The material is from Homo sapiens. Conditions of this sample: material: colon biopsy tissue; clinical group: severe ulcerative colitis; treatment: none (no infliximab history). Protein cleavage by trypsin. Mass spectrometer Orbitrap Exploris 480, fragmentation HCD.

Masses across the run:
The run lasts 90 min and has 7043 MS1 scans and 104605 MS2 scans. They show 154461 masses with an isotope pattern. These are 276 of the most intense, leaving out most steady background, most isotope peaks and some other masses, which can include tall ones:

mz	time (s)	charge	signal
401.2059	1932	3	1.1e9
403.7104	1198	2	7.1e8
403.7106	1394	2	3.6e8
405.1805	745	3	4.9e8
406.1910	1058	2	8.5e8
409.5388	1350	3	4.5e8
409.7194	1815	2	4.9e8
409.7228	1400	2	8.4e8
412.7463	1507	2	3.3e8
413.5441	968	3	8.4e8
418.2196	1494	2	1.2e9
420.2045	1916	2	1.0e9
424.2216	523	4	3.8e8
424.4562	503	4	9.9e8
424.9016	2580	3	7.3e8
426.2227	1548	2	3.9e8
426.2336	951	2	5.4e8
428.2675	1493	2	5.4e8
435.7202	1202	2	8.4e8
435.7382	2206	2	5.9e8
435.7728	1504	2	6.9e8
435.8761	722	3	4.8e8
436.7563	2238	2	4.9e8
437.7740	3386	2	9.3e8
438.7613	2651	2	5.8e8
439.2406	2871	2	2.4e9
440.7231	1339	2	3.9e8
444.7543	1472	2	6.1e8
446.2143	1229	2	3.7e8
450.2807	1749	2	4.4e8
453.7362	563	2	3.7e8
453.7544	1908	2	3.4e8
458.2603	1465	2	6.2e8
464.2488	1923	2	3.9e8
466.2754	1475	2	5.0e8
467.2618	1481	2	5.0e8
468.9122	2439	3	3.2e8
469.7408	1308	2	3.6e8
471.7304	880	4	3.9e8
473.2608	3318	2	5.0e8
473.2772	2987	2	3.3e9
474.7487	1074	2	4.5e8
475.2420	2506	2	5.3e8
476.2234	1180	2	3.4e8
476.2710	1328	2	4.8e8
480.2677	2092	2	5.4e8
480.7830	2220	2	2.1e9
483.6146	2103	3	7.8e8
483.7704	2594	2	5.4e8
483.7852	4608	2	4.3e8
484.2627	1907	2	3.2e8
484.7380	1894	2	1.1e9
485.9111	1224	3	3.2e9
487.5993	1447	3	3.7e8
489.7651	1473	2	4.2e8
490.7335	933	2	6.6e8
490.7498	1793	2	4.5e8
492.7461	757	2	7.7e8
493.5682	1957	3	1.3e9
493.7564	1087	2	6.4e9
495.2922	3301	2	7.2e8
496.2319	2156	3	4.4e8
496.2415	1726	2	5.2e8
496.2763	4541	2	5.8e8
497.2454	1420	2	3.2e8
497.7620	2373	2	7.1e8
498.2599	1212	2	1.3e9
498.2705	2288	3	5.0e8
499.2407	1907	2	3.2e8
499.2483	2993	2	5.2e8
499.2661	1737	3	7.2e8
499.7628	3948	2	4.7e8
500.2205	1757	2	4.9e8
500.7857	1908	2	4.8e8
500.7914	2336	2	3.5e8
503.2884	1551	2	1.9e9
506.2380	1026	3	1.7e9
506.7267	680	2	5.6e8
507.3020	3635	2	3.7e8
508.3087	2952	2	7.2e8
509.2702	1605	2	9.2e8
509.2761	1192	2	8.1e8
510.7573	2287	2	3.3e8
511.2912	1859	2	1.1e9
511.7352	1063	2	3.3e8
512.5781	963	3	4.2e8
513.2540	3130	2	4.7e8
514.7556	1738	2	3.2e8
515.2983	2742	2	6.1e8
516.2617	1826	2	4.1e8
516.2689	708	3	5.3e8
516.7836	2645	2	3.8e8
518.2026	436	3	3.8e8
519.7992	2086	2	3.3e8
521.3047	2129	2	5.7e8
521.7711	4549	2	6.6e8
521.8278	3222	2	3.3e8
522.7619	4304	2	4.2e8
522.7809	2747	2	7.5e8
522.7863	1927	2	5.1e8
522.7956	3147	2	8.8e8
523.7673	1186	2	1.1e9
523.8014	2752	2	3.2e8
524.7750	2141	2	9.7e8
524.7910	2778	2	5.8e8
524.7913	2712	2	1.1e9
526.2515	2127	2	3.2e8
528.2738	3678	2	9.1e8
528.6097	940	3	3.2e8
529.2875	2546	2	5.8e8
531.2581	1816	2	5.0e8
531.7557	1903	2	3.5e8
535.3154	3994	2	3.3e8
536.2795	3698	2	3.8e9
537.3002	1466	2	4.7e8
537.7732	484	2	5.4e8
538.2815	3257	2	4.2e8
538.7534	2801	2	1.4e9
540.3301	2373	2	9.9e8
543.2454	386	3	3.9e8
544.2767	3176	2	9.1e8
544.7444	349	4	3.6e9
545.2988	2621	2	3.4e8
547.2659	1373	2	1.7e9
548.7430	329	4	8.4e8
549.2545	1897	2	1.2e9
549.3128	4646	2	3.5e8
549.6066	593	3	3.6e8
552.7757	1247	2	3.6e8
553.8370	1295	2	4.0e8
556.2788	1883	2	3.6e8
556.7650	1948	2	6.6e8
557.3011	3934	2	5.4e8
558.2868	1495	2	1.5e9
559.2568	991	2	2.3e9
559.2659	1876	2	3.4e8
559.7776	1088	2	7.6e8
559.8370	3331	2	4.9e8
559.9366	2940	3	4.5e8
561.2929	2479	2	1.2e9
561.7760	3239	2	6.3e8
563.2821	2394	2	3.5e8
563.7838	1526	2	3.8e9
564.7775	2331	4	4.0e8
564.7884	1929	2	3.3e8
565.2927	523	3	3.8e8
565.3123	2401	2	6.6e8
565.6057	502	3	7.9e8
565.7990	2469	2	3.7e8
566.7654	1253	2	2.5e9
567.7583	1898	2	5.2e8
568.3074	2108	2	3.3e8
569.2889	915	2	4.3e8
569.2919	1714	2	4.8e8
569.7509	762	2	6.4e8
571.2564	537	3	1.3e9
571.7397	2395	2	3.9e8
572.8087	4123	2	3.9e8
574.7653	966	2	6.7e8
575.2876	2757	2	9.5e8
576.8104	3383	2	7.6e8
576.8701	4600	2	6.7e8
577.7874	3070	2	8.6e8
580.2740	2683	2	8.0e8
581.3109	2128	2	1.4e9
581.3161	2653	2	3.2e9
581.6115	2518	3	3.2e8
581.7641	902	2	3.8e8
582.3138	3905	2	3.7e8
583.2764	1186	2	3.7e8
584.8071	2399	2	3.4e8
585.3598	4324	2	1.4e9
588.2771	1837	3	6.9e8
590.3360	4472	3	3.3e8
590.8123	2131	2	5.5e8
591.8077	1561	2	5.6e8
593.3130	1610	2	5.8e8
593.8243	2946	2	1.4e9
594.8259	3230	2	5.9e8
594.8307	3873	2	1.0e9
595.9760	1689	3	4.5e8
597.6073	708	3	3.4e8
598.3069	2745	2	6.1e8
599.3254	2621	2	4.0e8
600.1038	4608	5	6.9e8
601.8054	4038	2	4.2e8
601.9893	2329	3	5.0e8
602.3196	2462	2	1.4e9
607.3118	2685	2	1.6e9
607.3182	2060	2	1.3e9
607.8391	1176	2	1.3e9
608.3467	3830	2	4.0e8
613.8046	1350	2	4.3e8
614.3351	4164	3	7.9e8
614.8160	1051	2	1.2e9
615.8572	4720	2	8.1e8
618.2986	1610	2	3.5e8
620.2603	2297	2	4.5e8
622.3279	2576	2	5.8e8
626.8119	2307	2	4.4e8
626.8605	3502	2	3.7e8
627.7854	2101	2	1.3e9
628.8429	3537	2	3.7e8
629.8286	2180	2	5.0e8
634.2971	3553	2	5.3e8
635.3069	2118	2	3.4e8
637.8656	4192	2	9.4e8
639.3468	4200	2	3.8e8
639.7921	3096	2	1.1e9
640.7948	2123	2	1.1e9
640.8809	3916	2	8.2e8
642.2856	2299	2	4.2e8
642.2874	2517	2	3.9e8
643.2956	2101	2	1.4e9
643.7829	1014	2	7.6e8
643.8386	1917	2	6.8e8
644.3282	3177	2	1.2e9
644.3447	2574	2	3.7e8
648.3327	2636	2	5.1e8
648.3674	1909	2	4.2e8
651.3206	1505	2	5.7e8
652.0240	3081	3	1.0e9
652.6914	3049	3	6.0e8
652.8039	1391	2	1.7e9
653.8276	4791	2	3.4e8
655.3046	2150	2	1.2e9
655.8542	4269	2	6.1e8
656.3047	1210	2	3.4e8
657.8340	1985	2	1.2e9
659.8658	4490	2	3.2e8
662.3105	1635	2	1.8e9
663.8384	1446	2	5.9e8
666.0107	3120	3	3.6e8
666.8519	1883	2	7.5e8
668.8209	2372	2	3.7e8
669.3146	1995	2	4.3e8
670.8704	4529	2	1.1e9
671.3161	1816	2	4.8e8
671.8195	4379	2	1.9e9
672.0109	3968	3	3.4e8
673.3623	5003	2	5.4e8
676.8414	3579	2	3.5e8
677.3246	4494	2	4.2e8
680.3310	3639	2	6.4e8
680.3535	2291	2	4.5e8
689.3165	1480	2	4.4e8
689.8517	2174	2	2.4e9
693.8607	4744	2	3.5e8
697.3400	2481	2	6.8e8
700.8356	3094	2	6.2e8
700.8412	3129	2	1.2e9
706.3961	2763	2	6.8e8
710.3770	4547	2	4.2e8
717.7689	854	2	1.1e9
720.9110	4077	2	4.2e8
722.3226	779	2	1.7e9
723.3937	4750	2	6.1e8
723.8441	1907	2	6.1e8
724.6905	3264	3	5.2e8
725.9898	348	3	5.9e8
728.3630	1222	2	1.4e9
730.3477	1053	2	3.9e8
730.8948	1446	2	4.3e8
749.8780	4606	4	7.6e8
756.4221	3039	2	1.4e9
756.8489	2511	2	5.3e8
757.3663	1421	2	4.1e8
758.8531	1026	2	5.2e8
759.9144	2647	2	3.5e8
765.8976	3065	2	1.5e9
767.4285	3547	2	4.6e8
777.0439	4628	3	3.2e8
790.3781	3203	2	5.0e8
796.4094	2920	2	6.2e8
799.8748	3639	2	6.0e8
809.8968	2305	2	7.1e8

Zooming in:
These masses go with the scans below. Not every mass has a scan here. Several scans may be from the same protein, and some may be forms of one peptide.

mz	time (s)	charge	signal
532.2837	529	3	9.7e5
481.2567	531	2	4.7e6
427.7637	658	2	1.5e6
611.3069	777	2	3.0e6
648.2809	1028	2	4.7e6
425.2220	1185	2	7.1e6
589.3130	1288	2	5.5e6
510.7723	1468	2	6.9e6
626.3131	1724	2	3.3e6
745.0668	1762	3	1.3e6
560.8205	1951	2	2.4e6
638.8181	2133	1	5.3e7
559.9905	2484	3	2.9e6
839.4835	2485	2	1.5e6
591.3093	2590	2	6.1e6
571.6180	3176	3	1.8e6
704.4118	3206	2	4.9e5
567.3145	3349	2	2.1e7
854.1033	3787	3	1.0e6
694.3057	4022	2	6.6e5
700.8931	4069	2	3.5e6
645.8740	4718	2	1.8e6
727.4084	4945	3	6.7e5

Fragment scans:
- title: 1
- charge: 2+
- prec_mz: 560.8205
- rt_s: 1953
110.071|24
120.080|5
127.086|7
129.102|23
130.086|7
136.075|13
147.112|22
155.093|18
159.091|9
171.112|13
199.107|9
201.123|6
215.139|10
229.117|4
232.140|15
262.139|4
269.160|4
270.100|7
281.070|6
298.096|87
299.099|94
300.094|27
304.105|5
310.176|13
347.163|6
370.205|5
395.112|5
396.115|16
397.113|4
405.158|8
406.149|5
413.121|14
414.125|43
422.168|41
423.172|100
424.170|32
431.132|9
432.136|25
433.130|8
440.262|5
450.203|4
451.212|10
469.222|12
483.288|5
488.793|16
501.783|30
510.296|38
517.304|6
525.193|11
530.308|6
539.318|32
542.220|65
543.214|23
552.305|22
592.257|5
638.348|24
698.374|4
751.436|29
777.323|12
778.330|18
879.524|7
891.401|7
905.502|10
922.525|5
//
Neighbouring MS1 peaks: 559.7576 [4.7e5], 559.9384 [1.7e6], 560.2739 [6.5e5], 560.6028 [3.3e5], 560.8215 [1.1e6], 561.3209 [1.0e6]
Best match: TPK[+43.0058]ISQLYK
Confidence in the match: good
Annotation: 129.102 y1-H2O | 130.086 y1-NH3 | 136.075 immonium Y | 147.112 y1 | 171.112 a2 | 199.107 b2 | 310.176 y2 | 370.205 b3 | 483.288 b4 | 501.783 y8-NH3 2+ | 510.296 y8 2+ | 552.305 prec-NH3 2+ | 638.348 y5 | 698.374 b6 | 751.436 y6 | 905.502 y7-NH3 | 922.525 y7

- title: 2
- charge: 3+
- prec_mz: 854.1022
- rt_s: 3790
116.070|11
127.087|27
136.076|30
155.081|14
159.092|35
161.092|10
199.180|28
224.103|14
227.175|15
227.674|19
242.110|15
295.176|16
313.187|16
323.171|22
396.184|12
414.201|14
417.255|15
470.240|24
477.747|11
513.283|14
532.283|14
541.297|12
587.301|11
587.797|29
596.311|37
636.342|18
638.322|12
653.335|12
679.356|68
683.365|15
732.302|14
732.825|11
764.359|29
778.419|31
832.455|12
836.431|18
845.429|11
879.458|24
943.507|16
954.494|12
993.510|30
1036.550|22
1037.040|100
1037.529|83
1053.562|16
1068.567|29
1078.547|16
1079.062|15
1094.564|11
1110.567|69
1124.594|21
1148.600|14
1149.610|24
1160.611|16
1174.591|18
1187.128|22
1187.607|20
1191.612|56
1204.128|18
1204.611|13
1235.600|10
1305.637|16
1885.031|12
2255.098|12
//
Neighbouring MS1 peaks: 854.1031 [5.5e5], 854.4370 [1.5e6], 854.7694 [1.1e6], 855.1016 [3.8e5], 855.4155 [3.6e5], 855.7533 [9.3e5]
Best match: unassigned

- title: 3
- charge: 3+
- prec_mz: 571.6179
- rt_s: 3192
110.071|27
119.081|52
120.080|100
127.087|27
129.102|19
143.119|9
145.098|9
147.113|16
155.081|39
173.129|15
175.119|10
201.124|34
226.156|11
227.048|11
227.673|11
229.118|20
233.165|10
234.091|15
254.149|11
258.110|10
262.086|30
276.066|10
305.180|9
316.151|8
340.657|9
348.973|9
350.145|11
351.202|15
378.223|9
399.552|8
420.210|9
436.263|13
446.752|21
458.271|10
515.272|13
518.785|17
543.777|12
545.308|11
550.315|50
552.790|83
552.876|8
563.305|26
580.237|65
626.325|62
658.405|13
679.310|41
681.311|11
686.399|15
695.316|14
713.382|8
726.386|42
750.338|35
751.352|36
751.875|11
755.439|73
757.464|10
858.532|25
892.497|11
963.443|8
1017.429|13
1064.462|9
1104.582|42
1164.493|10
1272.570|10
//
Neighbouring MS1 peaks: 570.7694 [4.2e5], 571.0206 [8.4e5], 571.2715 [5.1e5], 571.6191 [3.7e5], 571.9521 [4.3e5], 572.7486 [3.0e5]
Best match: TC[+57.0215]SLFPDHPLLQER
Confidence in the match: firm
Annotation: 110.071 immonium H | 120.080 immonium F | 175.119 y1 | 234.091 a2 | 262.086 b2 | 350.145 int(PDH) | 378.223 y6 2+ | 446.752 y7 2+ | 545.308 y4 | 552.790 y9 2+ | 626.325 y10 2+ | 726.386 y12 2+ | 755.439 y6 | 892.497 y7 | 1104.582 y9

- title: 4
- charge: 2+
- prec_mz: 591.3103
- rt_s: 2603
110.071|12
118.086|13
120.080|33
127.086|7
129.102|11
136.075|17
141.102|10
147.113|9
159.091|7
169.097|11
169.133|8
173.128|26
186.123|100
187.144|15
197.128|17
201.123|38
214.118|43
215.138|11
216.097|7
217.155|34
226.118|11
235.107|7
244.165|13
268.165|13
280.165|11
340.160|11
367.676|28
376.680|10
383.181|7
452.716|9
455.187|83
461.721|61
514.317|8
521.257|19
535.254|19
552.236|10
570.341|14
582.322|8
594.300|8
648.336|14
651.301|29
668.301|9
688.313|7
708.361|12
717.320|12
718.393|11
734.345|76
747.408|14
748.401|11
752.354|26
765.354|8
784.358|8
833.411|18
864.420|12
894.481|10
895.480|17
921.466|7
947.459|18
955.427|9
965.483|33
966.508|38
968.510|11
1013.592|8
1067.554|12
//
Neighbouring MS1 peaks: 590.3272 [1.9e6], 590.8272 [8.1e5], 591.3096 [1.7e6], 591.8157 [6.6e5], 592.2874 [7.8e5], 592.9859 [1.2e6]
Best match: NVPQNDPVTVV
Confidence in the match: firm
Annotation: 118.086 y1 | 186.123 a2 | 214.118 b2 | 217.155 y2 | 340.160 int(PQN) | 455.187 int(PQND) | 514.317 y5 | 535.254 b5-H2O | 668.301 b6 | 765.354 b7 | 864.420 b8 | 947.459 b9-H2O | 965.483 b9 | 968.510 y9 | 1067.554 y10

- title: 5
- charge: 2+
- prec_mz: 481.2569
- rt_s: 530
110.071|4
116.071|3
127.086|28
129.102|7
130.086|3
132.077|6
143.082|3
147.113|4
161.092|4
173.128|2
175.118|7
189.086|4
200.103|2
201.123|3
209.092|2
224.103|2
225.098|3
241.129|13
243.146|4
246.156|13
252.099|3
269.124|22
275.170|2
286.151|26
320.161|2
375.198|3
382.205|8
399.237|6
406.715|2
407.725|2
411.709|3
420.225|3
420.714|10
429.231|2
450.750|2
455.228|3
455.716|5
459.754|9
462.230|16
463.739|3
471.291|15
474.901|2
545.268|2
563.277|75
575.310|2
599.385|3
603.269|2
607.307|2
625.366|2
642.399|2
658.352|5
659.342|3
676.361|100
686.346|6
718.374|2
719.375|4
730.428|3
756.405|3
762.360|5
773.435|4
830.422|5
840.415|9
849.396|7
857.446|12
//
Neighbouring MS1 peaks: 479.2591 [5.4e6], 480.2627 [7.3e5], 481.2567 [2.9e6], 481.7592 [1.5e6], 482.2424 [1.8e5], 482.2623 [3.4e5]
Best match: NK[+43.0058]LTSEAR
Confidence in the match: good
Annotation: 161.092 int(TS-CO) | 175.118 y1 | 189.086 int(TS) | 246.156 y2 | 269.124 b2-NH3 | 286.151 b2 | 375.198 y3 | 382.205 b3-NH3 | 399.237 b3 | 462.230 y4 | 545.268 y5-H2O | 563.277 y5 | 658.352 y6-H2O | 676.361 y6

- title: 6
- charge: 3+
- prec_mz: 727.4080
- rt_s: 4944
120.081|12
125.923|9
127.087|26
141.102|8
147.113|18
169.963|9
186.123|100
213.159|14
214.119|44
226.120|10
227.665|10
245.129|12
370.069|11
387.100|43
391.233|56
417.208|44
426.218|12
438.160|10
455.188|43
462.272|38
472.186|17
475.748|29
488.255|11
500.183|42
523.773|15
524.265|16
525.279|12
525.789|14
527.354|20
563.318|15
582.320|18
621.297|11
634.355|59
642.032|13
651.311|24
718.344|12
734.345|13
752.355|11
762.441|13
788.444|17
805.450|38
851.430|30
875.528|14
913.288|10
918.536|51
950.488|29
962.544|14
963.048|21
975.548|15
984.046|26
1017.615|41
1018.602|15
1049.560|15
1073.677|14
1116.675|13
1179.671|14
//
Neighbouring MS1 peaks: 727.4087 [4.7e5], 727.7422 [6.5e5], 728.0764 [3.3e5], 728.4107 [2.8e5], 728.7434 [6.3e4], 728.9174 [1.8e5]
Best match: NVPQNDPVTVVVLK[+43.0058]ATAPFK
Confidence in the match: good
Annotation: 120.081 immonium F | 147.113 y1 | 186.123 a2 | 213.159 int(VL) | 214.119 b2 | 226.120 int(PQ) | 245.129 int(PF) | 391.233 y3 | 455.188 int(PQND) | 462.272 y4 | 563.318 y5 | 634.355 y6 | 651.311 int(PQNDPV) | 788.444 y7-NH3 | 805.450 y7 | 918.536 y8 | 975.548 y18-NH3 2+ | 984.046 y18 2+ | 1017.615 y9 | 1116.675 y10

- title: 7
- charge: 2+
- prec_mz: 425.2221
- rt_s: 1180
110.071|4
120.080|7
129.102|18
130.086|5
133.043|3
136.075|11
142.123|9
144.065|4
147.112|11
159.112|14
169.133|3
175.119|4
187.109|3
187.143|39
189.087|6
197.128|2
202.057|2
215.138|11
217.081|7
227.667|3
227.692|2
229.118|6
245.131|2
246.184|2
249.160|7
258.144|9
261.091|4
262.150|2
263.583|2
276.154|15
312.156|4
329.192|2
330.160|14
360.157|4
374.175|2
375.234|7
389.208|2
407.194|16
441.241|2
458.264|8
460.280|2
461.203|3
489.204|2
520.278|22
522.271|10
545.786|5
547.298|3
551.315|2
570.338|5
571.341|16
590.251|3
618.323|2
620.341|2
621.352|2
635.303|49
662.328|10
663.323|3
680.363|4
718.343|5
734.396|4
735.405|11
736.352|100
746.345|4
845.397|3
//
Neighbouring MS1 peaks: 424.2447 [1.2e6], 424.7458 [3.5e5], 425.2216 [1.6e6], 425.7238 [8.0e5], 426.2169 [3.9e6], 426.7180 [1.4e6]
Best match: ITDLMEK
Confidence in the match: firm
Annotation: 129.102 y1-H2O | 130.086 y1-NH3 | 147.112 y1 | 187.143 a2 | 189.087 int(TD-CO) | 197.128 b2-H2O | 215.138 b2 | 217.081 int(TD) | 229.118 int(DL) | 245.131 int(LM) | 258.144 y2-H2O | 261.091 int(ME) | 276.154 y2 | 312.156 b3-H2O | 360.157 int(DLM) | 374.175 int(LME) | 407.194 y3 | 461.203 int(TDLM) | 520.278 y4 | 635.303 y5 | 718.343 y6-H2O | 736.352 y6

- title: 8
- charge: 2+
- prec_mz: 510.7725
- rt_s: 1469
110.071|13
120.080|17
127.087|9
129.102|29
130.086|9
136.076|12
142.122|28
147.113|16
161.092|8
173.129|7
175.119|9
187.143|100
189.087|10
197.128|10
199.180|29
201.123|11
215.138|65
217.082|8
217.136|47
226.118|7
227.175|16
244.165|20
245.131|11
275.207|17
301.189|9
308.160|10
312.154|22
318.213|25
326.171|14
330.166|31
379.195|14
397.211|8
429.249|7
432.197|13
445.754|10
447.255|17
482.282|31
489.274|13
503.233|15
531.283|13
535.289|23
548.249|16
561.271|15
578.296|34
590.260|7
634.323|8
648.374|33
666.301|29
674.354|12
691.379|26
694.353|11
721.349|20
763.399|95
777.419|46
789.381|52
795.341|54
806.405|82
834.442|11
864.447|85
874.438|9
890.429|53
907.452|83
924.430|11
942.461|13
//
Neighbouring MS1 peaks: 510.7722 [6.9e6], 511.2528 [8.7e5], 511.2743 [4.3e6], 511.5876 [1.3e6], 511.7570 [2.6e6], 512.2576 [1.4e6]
Compared with scan 7, the neutral mass is about 171.10 Da heavier. Shared peaks include scan 7's b2 and y1. Moved by the same mass: that scan's y2 to 447.255 (y3 here), y3 to 578.296 (y4 here), y4 to 691.379 (y5 here), y5 to 806.405 (y6 here), y6 to 907.452 (y7 here).
Best match: ITDLMEK[+43.0058]K
Confidence in the match: good
Annotation: 129.102 y1-H2O | 130.086 y1-NH3 | 147.113 y1 | 187.143 a2 | 189.087 int(TD-CO) | 197.128 b2-H2O | 215.138 b2 | 217.082 int(TD) | 217.136 int(LM-CO) | 245.131 int(LM) | 301.189 y2-NH3 | 312.154 b3-H2O | 318.213 y2 | 330.166 b3 | 429.249 y3-H2O | 447.255 y3 | 561.271 y4-NH3 | 578.296 y4 | 674.354 y5-NH3 | 691.379 y5 | 789.381 y6-NH3 | 806.405 y6 | 874.438 b7 | 890.429 y7-NH3 | 907.452 y7

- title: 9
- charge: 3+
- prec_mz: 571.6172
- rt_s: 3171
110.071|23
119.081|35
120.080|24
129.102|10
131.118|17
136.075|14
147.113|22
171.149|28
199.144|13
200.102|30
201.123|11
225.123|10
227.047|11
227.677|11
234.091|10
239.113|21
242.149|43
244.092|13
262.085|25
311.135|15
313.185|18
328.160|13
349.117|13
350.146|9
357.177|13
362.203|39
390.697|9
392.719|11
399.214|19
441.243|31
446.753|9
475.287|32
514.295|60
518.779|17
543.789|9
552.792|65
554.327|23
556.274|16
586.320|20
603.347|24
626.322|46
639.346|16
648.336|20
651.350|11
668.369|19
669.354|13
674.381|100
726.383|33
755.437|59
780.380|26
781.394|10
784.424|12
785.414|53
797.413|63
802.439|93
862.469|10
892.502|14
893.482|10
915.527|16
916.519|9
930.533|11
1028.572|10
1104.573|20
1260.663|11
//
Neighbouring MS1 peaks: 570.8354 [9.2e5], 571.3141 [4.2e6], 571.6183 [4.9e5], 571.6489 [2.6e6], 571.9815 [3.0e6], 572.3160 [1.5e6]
Same precursor as scan 3 and at about the same time. Recurring here: that scan's b2, y6, y7, y7 2+, y9, y9 2+, y10 2+ and y12 2+.
Best match: TC[+57.0215]SLFPDHPLLQER
Confidence in the match: good
Annotation: 110.071 immonium H | 120.080 immonium F | 234.091 a2 | 262.085 b2 | 349.117 b3 | 350.146 int(PDH) | 446.753 y7 2+ | 543.789 y9-H2O 2+ | 552.792 y9 2+ | 626.322 y10 2+ | 726.383 y12 2+ | 755.437 y6 | 892.502 y7 | 1104.573 y9

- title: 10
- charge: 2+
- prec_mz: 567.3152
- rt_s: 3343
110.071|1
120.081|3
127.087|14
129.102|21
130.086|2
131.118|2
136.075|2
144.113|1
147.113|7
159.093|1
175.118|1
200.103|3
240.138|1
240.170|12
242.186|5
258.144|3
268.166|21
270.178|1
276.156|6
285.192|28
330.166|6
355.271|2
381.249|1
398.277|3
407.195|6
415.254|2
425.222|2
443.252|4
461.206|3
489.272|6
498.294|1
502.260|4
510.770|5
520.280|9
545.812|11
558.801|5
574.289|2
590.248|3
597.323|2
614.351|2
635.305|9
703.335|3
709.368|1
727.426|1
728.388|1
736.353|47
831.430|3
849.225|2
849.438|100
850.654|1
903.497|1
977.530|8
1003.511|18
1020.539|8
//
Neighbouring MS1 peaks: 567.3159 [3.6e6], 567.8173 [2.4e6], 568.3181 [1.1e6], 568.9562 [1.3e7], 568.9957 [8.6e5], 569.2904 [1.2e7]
Against scan 7, this peptide measures about 284.19 Da heavier. Recurring here: that scan's y1, y2, y3, y4, y5 and y6.
Best match: IK[+43.0058]ITDLMEK
Confidence in the match: good
Annotation: 129.102 y1-H2O | 130.086 y1-NH3 | 147.113 y1 | 258.144 y2-H2O | 268.166 b2-NH3 | 276.156 y2 | 285.192 b2 | 330.166 int(ITD) | 381.249 b3-NH3 | 398.277 b3 | 407.195 y3 | 425.222 y7 2+ | 443.252 int(ITDL) | 461.206 int(TDLM) | 510.770 y8 2+ | 520.280 y4 | 558.801 prec-NH3 2+ | 597.323 b5-NH3 | 614.351 b5 | 635.305 y5 | 736.353 y6 | 831.430 y7-H2O | 849.438 y7 | 1003.511 y8-NH3 | 1020.539 y8

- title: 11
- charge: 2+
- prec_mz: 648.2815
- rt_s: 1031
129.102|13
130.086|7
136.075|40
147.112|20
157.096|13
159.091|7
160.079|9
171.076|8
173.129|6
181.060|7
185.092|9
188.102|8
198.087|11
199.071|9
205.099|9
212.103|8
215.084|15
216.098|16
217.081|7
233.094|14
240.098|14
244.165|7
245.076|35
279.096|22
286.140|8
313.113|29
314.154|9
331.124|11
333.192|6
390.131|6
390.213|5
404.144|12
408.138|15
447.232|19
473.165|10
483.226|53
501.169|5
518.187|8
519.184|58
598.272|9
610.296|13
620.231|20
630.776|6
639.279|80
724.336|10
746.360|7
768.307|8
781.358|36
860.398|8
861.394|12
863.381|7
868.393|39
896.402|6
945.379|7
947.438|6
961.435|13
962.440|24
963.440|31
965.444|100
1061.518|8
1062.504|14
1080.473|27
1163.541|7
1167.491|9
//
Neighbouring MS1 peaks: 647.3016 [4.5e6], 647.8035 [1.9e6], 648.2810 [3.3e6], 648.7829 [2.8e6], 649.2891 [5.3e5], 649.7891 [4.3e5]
Best match: QSDPSGNYGGWK
Confidence in the match: firm
Annotation: 129.102 y1-H2O | 130.086 y1-NH3 | 136.075 immonium Y | 147.112 y1 | 157.096 int(PS-CO) | 159.091 immonium W | 185.092 int(PS) | 188.102 a2 | 198.087 b2-H2O | 199.071 b2-NH3 | 216.098 b2 | 313.113 b3-H2O | 331.124 b3 | 333.192 y2 | 390.213 y3 | 447.232 y4 | 483.226 y9 2+ | 610.296 y5 | 639.279 prec-H2O 2+ | 724.336 y6 | 781.358 y7 | 868.393 y8 | 947.438 y9-H2O | 965.444 y9 | 1080.473 y10 | 1167.491 y11

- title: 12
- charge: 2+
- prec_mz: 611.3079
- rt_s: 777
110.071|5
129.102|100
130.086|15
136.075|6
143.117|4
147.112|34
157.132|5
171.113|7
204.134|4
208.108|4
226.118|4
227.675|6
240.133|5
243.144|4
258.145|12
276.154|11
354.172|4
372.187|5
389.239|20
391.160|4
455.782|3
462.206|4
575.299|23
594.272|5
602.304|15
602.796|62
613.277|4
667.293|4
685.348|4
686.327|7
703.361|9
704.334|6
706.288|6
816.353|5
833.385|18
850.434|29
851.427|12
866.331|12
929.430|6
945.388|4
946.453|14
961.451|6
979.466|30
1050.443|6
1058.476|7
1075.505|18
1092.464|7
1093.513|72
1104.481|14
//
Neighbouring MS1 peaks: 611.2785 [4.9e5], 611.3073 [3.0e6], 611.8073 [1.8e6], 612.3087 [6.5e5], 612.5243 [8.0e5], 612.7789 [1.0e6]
Best match: KNEFQGELEK
Confidence in the match: firm
Annotation: 129.102 y1-H2O | 130.086 y1-NH3 | 147.112 y1 | 226.118 b2-NH3 | 243.144 b2 | 258.145 y2-H2O | 276.154 y2 | 354.172 b3-H2O | 372.187 b3 | 389.239 y3 | 391.160 int(NEF) | 575.299 y5 | 602.304 prec-H2O 2+ | 602.796 prec-NH3 2+ | 685.348 y6-H2O | 686.327 b6-H2O | 703.361 y6 | 704.334 b6 | 816.353 b7-NH3 | 833.385 b7 | 850.434 y7 | 929.430 b8-NH3 | 946.453 b8 | 961.451 y8-H2O | 979.466 y8 | 1058.476 b9-NH3 | 1075.505 b9 | 1093.513 y9

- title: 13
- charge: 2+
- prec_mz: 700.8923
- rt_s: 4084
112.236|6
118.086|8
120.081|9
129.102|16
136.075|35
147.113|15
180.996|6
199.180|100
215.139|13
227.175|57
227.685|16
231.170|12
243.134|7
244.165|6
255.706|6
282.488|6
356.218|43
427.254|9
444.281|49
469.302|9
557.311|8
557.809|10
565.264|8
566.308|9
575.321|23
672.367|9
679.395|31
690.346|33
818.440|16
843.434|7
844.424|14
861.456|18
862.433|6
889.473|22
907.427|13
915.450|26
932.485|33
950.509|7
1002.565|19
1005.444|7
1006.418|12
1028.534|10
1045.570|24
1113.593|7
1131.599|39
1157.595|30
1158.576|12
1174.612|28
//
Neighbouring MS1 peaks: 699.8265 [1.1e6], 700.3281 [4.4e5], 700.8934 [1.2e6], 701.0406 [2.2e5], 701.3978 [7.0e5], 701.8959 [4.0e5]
Best match: LIELAK[+43.0058]DMPSLK
Confidence in the match: good
Annotation: 129.102 y1-H2O | 147.113 y1 | 199.180 a2 | 215.139 int(IE-CO) | 227.175 b2 | 243.134 int(IE) | 356.218 b3 | 427.254 y4-NH3 | 444.281 y4 | 469.302 b4 | 557.311 y5-H2O | 575.321 y5 | 690.346 y6 | 843.434 y7-H2O | 844.424 y7-NH3 | 861.456 y7 | 932.485 y8 | 1028.534 y9-NH3 | 1045.570 y9 | 1157.595 y10-NH3 | 1174.612 y10

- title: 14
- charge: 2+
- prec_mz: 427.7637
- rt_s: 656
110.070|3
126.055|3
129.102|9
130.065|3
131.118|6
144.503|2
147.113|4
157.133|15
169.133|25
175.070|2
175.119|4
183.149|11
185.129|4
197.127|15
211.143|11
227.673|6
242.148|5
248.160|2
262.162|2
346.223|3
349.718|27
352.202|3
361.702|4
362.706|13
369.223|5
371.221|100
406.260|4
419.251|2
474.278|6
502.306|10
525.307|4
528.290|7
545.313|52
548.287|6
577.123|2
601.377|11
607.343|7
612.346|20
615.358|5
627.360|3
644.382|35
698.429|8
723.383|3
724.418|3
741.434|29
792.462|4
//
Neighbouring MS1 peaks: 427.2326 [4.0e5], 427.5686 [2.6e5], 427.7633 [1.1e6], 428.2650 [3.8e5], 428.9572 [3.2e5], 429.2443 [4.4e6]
Best match: IPVAQK[+43.0058]R
Confidence in the match: good
Annotation: 169.133 int(PV-CO) | 175.119 y1 | 183.149 a2 | 197.127 int(PV) | 211.143 b2 | 346.223 y2 | 362.706 y6-NH3 2+ | 371.221 y6 2+ | 419.251 prec-NH3 2+ | 474.278 y3 | 528.290 y4-NH3 | 545.313 y4 | 627.360 y5-NH3 | 644.382 y5 | 741.434 y6

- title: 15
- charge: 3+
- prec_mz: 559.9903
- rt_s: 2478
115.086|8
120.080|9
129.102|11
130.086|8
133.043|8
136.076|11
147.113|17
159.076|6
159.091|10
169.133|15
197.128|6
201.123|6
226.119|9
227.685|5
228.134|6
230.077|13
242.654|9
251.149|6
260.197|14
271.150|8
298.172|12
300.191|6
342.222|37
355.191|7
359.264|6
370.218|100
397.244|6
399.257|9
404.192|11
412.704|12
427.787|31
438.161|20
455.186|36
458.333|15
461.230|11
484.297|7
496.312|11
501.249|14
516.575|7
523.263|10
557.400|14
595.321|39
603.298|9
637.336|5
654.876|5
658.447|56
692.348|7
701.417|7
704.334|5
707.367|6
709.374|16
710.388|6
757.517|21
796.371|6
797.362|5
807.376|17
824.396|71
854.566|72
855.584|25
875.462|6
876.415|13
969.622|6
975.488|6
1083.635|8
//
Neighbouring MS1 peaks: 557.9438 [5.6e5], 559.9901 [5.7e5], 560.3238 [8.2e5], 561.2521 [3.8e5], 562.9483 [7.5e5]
Best match: RNVPQNDPVTVVVLK
Confidence in the match: firm
Annotation: 129.102 y1-H2O | 130.086 y1-NH3 | 147.113 y1 | 169.133 int(VP-CO) | 197.128 int(VP) | 201.123 int(VT) | 226.119 int(PQ) | 230.077 int(ND) | 260.197 y2 | 271.150 b2 | 298.172 b5 2+ | 300.191 int(VTV) | 342.222 a3 | 355.191 b6 2+ | 359.264 y3 | 370.218 b3 | 397.244 int(PVTV) | 399.257 int(VTVV) | 404.192 b7-NH3 2+ | 412.704 b7 2+ | 427.787 y8 2+ | 455.186 int(PQND) | 458.333 y4 | 461.230 b8 2+ | 496.312 int(PVTVV) | 557.400 y5 | 595.321 b5 | 654.876 y12 2+ | 658.447 y6 | 692.348 b6-NH3 | 709.374 b6 | 757.517 y7 | 807.376 b7-NH3 | 824.396 b7 | 854.566 y8 | 1083.635 y10

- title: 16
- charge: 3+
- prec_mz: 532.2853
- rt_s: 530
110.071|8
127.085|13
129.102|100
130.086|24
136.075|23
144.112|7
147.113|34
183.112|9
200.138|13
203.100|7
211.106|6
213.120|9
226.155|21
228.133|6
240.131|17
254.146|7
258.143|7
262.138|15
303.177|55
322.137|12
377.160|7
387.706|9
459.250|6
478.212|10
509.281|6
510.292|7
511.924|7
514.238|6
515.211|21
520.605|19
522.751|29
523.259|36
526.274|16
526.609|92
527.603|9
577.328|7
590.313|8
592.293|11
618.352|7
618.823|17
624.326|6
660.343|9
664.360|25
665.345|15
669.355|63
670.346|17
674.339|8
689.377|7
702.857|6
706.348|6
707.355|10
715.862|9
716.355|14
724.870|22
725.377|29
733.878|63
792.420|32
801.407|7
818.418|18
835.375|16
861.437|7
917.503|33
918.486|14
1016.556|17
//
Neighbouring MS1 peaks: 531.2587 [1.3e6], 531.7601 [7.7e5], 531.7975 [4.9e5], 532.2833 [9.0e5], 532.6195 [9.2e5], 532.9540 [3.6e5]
Best match: KETGYVVERPSTTK
Confidence in the match: firm
Annotation: 129.102 y1-H2O | 130.086 y1-NH3 | 136.075 immonium Y | 147.113 y1 | 203.100 int(TT) | 240.131 b2-H2O | 258.143 b2 | 322.137 int(TGY) | 459.250 y8 2+ | 523.259 b9-NH3 2+ | 526.274 prec-H2O 3+ | 526.609 prec-NH3 3+ | 590.313 y10 2+ | 618.823 y11 2+ | 660.343 b6-H2O | 665.345 b12-H2O 2+ | 669.355 y12 2+ | 674.339 b12 2+ | 689.377 y6 | 715.862 b13-H2O 2+ | 716.355 b13-NH3 2+ | 724.870 b13 2+ | 725.377 y13-NH3 2+ | 733.878 y13 2+ | 801.407 y7-NH3 | 818.418 y7 | 917.503 y8 | 1016.556 y9

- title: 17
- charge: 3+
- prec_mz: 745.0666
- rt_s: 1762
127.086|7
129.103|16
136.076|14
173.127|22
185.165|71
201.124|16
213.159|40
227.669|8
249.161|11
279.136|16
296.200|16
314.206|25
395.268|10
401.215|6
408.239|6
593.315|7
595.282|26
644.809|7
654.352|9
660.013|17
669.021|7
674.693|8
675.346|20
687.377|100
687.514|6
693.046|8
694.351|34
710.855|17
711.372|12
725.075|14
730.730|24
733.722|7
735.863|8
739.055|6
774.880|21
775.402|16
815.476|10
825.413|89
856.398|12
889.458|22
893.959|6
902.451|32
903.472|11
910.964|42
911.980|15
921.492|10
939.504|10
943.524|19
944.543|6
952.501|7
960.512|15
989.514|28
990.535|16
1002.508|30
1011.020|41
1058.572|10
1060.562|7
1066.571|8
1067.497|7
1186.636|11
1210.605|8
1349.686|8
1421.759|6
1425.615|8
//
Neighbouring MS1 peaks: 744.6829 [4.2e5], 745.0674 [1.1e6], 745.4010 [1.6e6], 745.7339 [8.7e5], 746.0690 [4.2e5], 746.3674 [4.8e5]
Best match: IVTVK[+43.0058]TQAYQDQKPGTSGLR
Confidence in the match: good
Annotation: 136.076 immonium Y | 173.127 int(VT-CO) | 185.165 a2 | 201.124 int(VT) | 213.159 b2 | 296.200 b3-H2O | 314.206 b3 | 395.268 b4-H2O | 401.215 int(K[+43.0058]TQ) | 408.239 y8 2+ | 675.346 y12 2+ | 687.377 y7 | 710.855 y13 2+ | 739.055 prec-H2O 3+ | 774.880 y14 2+ | 815.476 y8 | 825.413 y15 2+ | 902.451 y16-NH3 2+ | 910.964 y16 2+ | 943.524 y9 | 960.512 y17 2+ | 1002.508 y18-NH3 2+ | 1011.020 y18 2+ | 1058.572 y10 | 1060.562 y19 2+ | 1186.636 y11 | 1349.686 y12

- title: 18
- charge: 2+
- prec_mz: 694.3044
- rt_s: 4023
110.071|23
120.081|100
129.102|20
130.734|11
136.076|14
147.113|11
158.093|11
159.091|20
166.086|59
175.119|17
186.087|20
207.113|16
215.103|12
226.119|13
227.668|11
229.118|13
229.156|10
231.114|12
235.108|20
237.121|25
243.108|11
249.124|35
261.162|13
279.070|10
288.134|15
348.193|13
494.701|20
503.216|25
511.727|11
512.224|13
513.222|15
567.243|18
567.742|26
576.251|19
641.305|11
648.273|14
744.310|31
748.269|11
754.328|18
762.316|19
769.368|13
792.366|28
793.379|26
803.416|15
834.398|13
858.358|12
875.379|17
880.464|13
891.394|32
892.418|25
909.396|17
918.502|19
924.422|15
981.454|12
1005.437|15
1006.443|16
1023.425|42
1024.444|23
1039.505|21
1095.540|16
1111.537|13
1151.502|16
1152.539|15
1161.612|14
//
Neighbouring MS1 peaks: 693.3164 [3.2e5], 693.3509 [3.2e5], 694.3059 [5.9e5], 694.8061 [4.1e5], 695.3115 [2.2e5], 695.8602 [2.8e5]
Best match: EFSFHNFNQAF
Confidence in the match: firm
Annotation: 110.071 immonium H | 120.081 immonium F | 166.086 y1 | 207.113 int(FS-CO) | 235.108 int(FS) | 237.121 y2 | 243.108 int(NQ) | 249.124 a2 | 503.216 b8-H2O 2+ | 512.224 b8 2+ | 513.222 int(HNFN) | 567.243 b9-H2O 2+ | 567.742 b9-NH3 2+ | 576.251 b9 2+ | 648.273 b5 | 744.310 b6-H2O | 762.316 b6 | 891.394 b7-H2O | 909.396 b7 | 1005.437 b8-H2O | 1006.443 b8-H2O M+1 | 1023.425 b8 | 1024.444 y8 | 1151.502 b9

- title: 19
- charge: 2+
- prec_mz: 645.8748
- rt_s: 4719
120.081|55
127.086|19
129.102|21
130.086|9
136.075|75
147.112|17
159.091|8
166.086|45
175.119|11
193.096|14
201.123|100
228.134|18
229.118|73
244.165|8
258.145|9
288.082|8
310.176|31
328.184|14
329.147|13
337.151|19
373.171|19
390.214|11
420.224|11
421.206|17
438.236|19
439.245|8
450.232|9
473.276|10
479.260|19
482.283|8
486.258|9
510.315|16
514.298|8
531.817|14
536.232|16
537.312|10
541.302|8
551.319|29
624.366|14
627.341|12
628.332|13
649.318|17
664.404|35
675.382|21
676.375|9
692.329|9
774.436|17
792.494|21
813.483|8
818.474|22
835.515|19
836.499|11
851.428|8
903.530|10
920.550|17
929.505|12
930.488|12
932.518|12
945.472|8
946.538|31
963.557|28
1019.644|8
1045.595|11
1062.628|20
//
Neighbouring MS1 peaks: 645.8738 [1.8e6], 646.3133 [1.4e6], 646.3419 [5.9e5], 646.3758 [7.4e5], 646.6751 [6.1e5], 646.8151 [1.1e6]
Best match: DIVQK[+43.0058]LLQYK
Confidence in the match: good
Annotation: 129.102 y1-H2O | 130.086 y1-NH3 | 136.075 immonium Y | 147.112 y1 | 201.123 a2 | 228.134 int(VQ) | 229.118 b2 | 310.176 y2 | 328.184 b3 | 420.224 y3-H2O | 421.206 y3-NH3 | 438.236 y3 | 482.283 y7 2+ | 531.817 y8 2+ | 551.319 y4 | 627.341 b5 | 664.404 y5 | 818.474 y6-NH3 | 835.515 y6 | 836.499 b7-NH3 | 946.538 y7-NH3 | 963.557 y7 | 1045.595 y8-NH3 | 1062.628 y8

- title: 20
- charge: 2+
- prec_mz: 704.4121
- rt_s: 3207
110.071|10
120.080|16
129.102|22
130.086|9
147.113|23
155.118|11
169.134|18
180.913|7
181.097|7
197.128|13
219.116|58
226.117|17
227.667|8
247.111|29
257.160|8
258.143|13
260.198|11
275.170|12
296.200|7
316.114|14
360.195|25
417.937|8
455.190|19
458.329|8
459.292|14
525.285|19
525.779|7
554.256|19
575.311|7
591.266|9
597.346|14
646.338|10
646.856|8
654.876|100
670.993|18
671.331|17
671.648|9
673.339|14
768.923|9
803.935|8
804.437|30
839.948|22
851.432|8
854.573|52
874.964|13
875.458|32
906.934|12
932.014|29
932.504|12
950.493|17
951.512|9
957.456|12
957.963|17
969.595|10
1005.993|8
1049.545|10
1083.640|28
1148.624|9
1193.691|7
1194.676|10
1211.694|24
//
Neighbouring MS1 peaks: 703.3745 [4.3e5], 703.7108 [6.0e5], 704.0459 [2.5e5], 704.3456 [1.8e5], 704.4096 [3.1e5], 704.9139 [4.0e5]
Compared with scan 15, this peptide measures about 270.14 Da lighter. Shared peaks include scan 15's y1, y2, y4, y8, y10 and y12 2+. Shifted by that mass: scan 15's b7 to 554.256 (b5 here).
Best match: VPQNDPVTVVVLK
Confidence in the match: firm
Annotation: 129.102 y1-H2O | 130.086 y1-NH3 | 147.113 y1 | 169.134 a2 | 197.128 b2 | 260.198 y2 | 455.190 int(PQND) | 458.329 y4 | 554.256 b5 | 597.346 y11-H2O 2+ | 654.876 y12 2+ | 851.432 b8 | 854.573 y8 | 950.493 b9 | 969.595 y9 | 1049.545 b10 | 1083.640 y10 | 1148.624 b11 | 1193.691 y11-H2O | 1194.676 y11-NH3 | 1211.694 y11

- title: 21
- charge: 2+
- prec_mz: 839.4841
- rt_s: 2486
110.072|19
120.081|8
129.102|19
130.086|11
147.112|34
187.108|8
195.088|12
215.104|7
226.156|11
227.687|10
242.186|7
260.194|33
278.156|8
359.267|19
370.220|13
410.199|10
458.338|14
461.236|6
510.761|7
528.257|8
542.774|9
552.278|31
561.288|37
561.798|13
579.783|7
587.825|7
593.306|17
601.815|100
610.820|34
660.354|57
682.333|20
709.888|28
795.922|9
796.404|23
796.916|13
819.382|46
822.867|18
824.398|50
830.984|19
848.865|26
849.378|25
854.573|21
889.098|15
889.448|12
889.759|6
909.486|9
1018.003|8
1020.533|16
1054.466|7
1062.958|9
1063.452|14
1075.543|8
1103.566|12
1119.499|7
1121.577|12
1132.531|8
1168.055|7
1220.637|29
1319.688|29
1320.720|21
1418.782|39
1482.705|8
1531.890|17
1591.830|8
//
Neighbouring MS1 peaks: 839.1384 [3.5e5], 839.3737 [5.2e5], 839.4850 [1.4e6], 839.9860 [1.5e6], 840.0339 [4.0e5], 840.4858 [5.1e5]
Same neutral mass as scan 15, at another charge and at about the same time. The peaks in common include scan 15's b3, b7, b8 2+, y1, y2, y3, y4 and y8.
Best match: RNVPQNDPVTVVVLK
Confidence in the match: firm
Annotation: 129.102 y1-H2O | 130.086 y1-NH3 | 147.112 y1 | 242.186 y2-H2O | 260.194 y2 | 359.267 y3 | 370.220 b3 | 458.338 y4 | 461.236 b8 2+ | 510.761 b9 2+ | 552.278 b10-H2O 2+ | 561.288 b10 2+ | 601.815 b11-H2O 2+ | 610.820 b11 2+ | 660.354 b12 2+ | 709.888 b13 2+ | 796.404 a7 | 824.398 b7 | 830.984 prec-NH3 2+ | 854.573 y8 | 1020.533 b9 | 1103.566 b10-H2O | 1121.577 b10 | 1220.637 b11 | 1319.688 b12 | 1418.782 b13

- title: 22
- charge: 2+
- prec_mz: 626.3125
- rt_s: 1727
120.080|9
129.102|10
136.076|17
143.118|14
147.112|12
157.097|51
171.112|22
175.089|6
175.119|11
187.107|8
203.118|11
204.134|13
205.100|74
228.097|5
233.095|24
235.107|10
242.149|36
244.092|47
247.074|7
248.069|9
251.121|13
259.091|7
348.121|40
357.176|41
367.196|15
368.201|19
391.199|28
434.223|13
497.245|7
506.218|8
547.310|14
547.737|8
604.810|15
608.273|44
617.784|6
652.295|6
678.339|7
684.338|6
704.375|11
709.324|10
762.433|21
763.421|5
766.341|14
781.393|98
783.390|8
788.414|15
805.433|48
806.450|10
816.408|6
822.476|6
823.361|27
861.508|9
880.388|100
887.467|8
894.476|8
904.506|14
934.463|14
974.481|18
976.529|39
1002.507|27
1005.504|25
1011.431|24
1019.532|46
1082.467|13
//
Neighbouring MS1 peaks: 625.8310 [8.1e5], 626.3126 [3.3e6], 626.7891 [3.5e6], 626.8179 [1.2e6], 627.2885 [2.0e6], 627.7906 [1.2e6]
Best match: TMDVSK[+43.0058]LSAEK
Confidence in the match: good
Annotation: 129.102 y1-H2O | 147.112 y1 | 205.100 a2 | 233.095 b2 | 348.121 b3 | 434.223 y4 | 547.310 y5 | 788.414 y7-NH3 | 805.433 y7 | 904.506 y8 | 1002.507 y9-NH3 | 1019.532 y9

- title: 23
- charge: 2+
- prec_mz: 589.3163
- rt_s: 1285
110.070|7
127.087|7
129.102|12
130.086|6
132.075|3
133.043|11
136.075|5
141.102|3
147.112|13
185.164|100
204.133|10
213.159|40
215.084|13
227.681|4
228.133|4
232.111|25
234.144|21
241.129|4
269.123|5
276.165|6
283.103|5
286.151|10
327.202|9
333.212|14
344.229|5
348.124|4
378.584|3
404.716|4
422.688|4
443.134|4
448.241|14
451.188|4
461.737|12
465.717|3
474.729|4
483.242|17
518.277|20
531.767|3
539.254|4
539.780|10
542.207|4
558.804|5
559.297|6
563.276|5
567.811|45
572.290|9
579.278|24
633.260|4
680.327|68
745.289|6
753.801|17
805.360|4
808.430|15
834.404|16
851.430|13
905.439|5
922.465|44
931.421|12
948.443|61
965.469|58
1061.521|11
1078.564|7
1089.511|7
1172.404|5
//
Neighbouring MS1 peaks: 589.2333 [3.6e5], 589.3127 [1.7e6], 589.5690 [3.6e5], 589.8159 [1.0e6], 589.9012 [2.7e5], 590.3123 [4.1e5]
Best match: VLNK[+43.0058]TMDVSK
Confidence in the match: good
Annotation: 129.102 y1-H2O | 130.086 y1-NH3 | 147.112 y1 | 185.164 a2 | 213.159 b2 | 228.133 int(LN) | 234.144 y2 | 286.151 int(NK[+43.0058]) | 327.202 b3 | 333.212 y3 | 348.124 int(TMD) | 448.241 y4 | 474.729 y8-NH3 2+ | 483.242 y8 2+ | 539.780 y9 2+ | 579.278 y5 | 680.327 y6 | 834.404 y7-NH3 | 851.430 y7 | 948.443 y8-NH3 | 965.469 y8 | 1061.521 y9-NH3 | 1078.564 y9

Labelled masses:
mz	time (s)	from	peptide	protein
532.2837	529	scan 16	KETGYVVERPSTTK	BCLAF1
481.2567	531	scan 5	NK[+43.0058]LTSEAR	MNDA
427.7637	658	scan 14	IPVAQK[+43.0058]R	MNDA
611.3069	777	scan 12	KNEFQGELEK	GOLM1
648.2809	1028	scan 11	QSDPSGNYGGWK	PSMA4
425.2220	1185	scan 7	ITDLMEK	MNDA
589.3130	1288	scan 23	VLNK[+43.0058]TMDVSK	PSMA4
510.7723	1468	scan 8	ITDLMEK[+43.0058]K	MNDA
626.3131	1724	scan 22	TMDVSK[+43.0058]LSAEK	PSMA4
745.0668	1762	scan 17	IVTVK[+43.0058]TQAYQDQKPGTSGLR	PGM1
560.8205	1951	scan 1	TPK[+43.0058]ISQLYK	MNDA
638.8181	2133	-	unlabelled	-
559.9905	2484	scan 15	RNVPQNDPVTVVVLK	MNDA
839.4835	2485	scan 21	RNVPQNDPVTVVVLK	MNDA
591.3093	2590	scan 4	NVPQNDPVTVV	MNDA
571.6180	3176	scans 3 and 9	TC[+57.0215]SLFPDHPLLQER	PGLS
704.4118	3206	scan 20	VPQNDPVTVVVLK	MNDA
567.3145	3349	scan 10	IK[+43.0058]ITDLMEK	MNDA
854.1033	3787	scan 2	unlabelled	-
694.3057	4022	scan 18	EFSFHNFNQAF	PCBD2
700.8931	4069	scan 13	LIELAK[+43.0058]DMPSLK	MNDA
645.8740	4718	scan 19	DIVQK[+43.0058]LLQYK	ILK
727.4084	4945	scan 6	NVPQNDPVTVVVLK[+43.0058]ATAPFK	MNDA

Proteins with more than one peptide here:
- Scans 1, 4, 5, 6, 7, 8, 10, 13, 14, 15, 20 and 21: 11 peptides of Myeloid cell nuclear differentiation antigen (MNDA, P41218). These scans cover residues 46-55, 65-76, 120-127, 130-136, 204-224 and 306-314 of its 407 residues.
- Scans 11, 22 and 23: 3 peptides of Proteasome subunit alpha type-4 (PSMA4, P25789). These scans cover residues 149-160 and 196-210 of its 261 residues.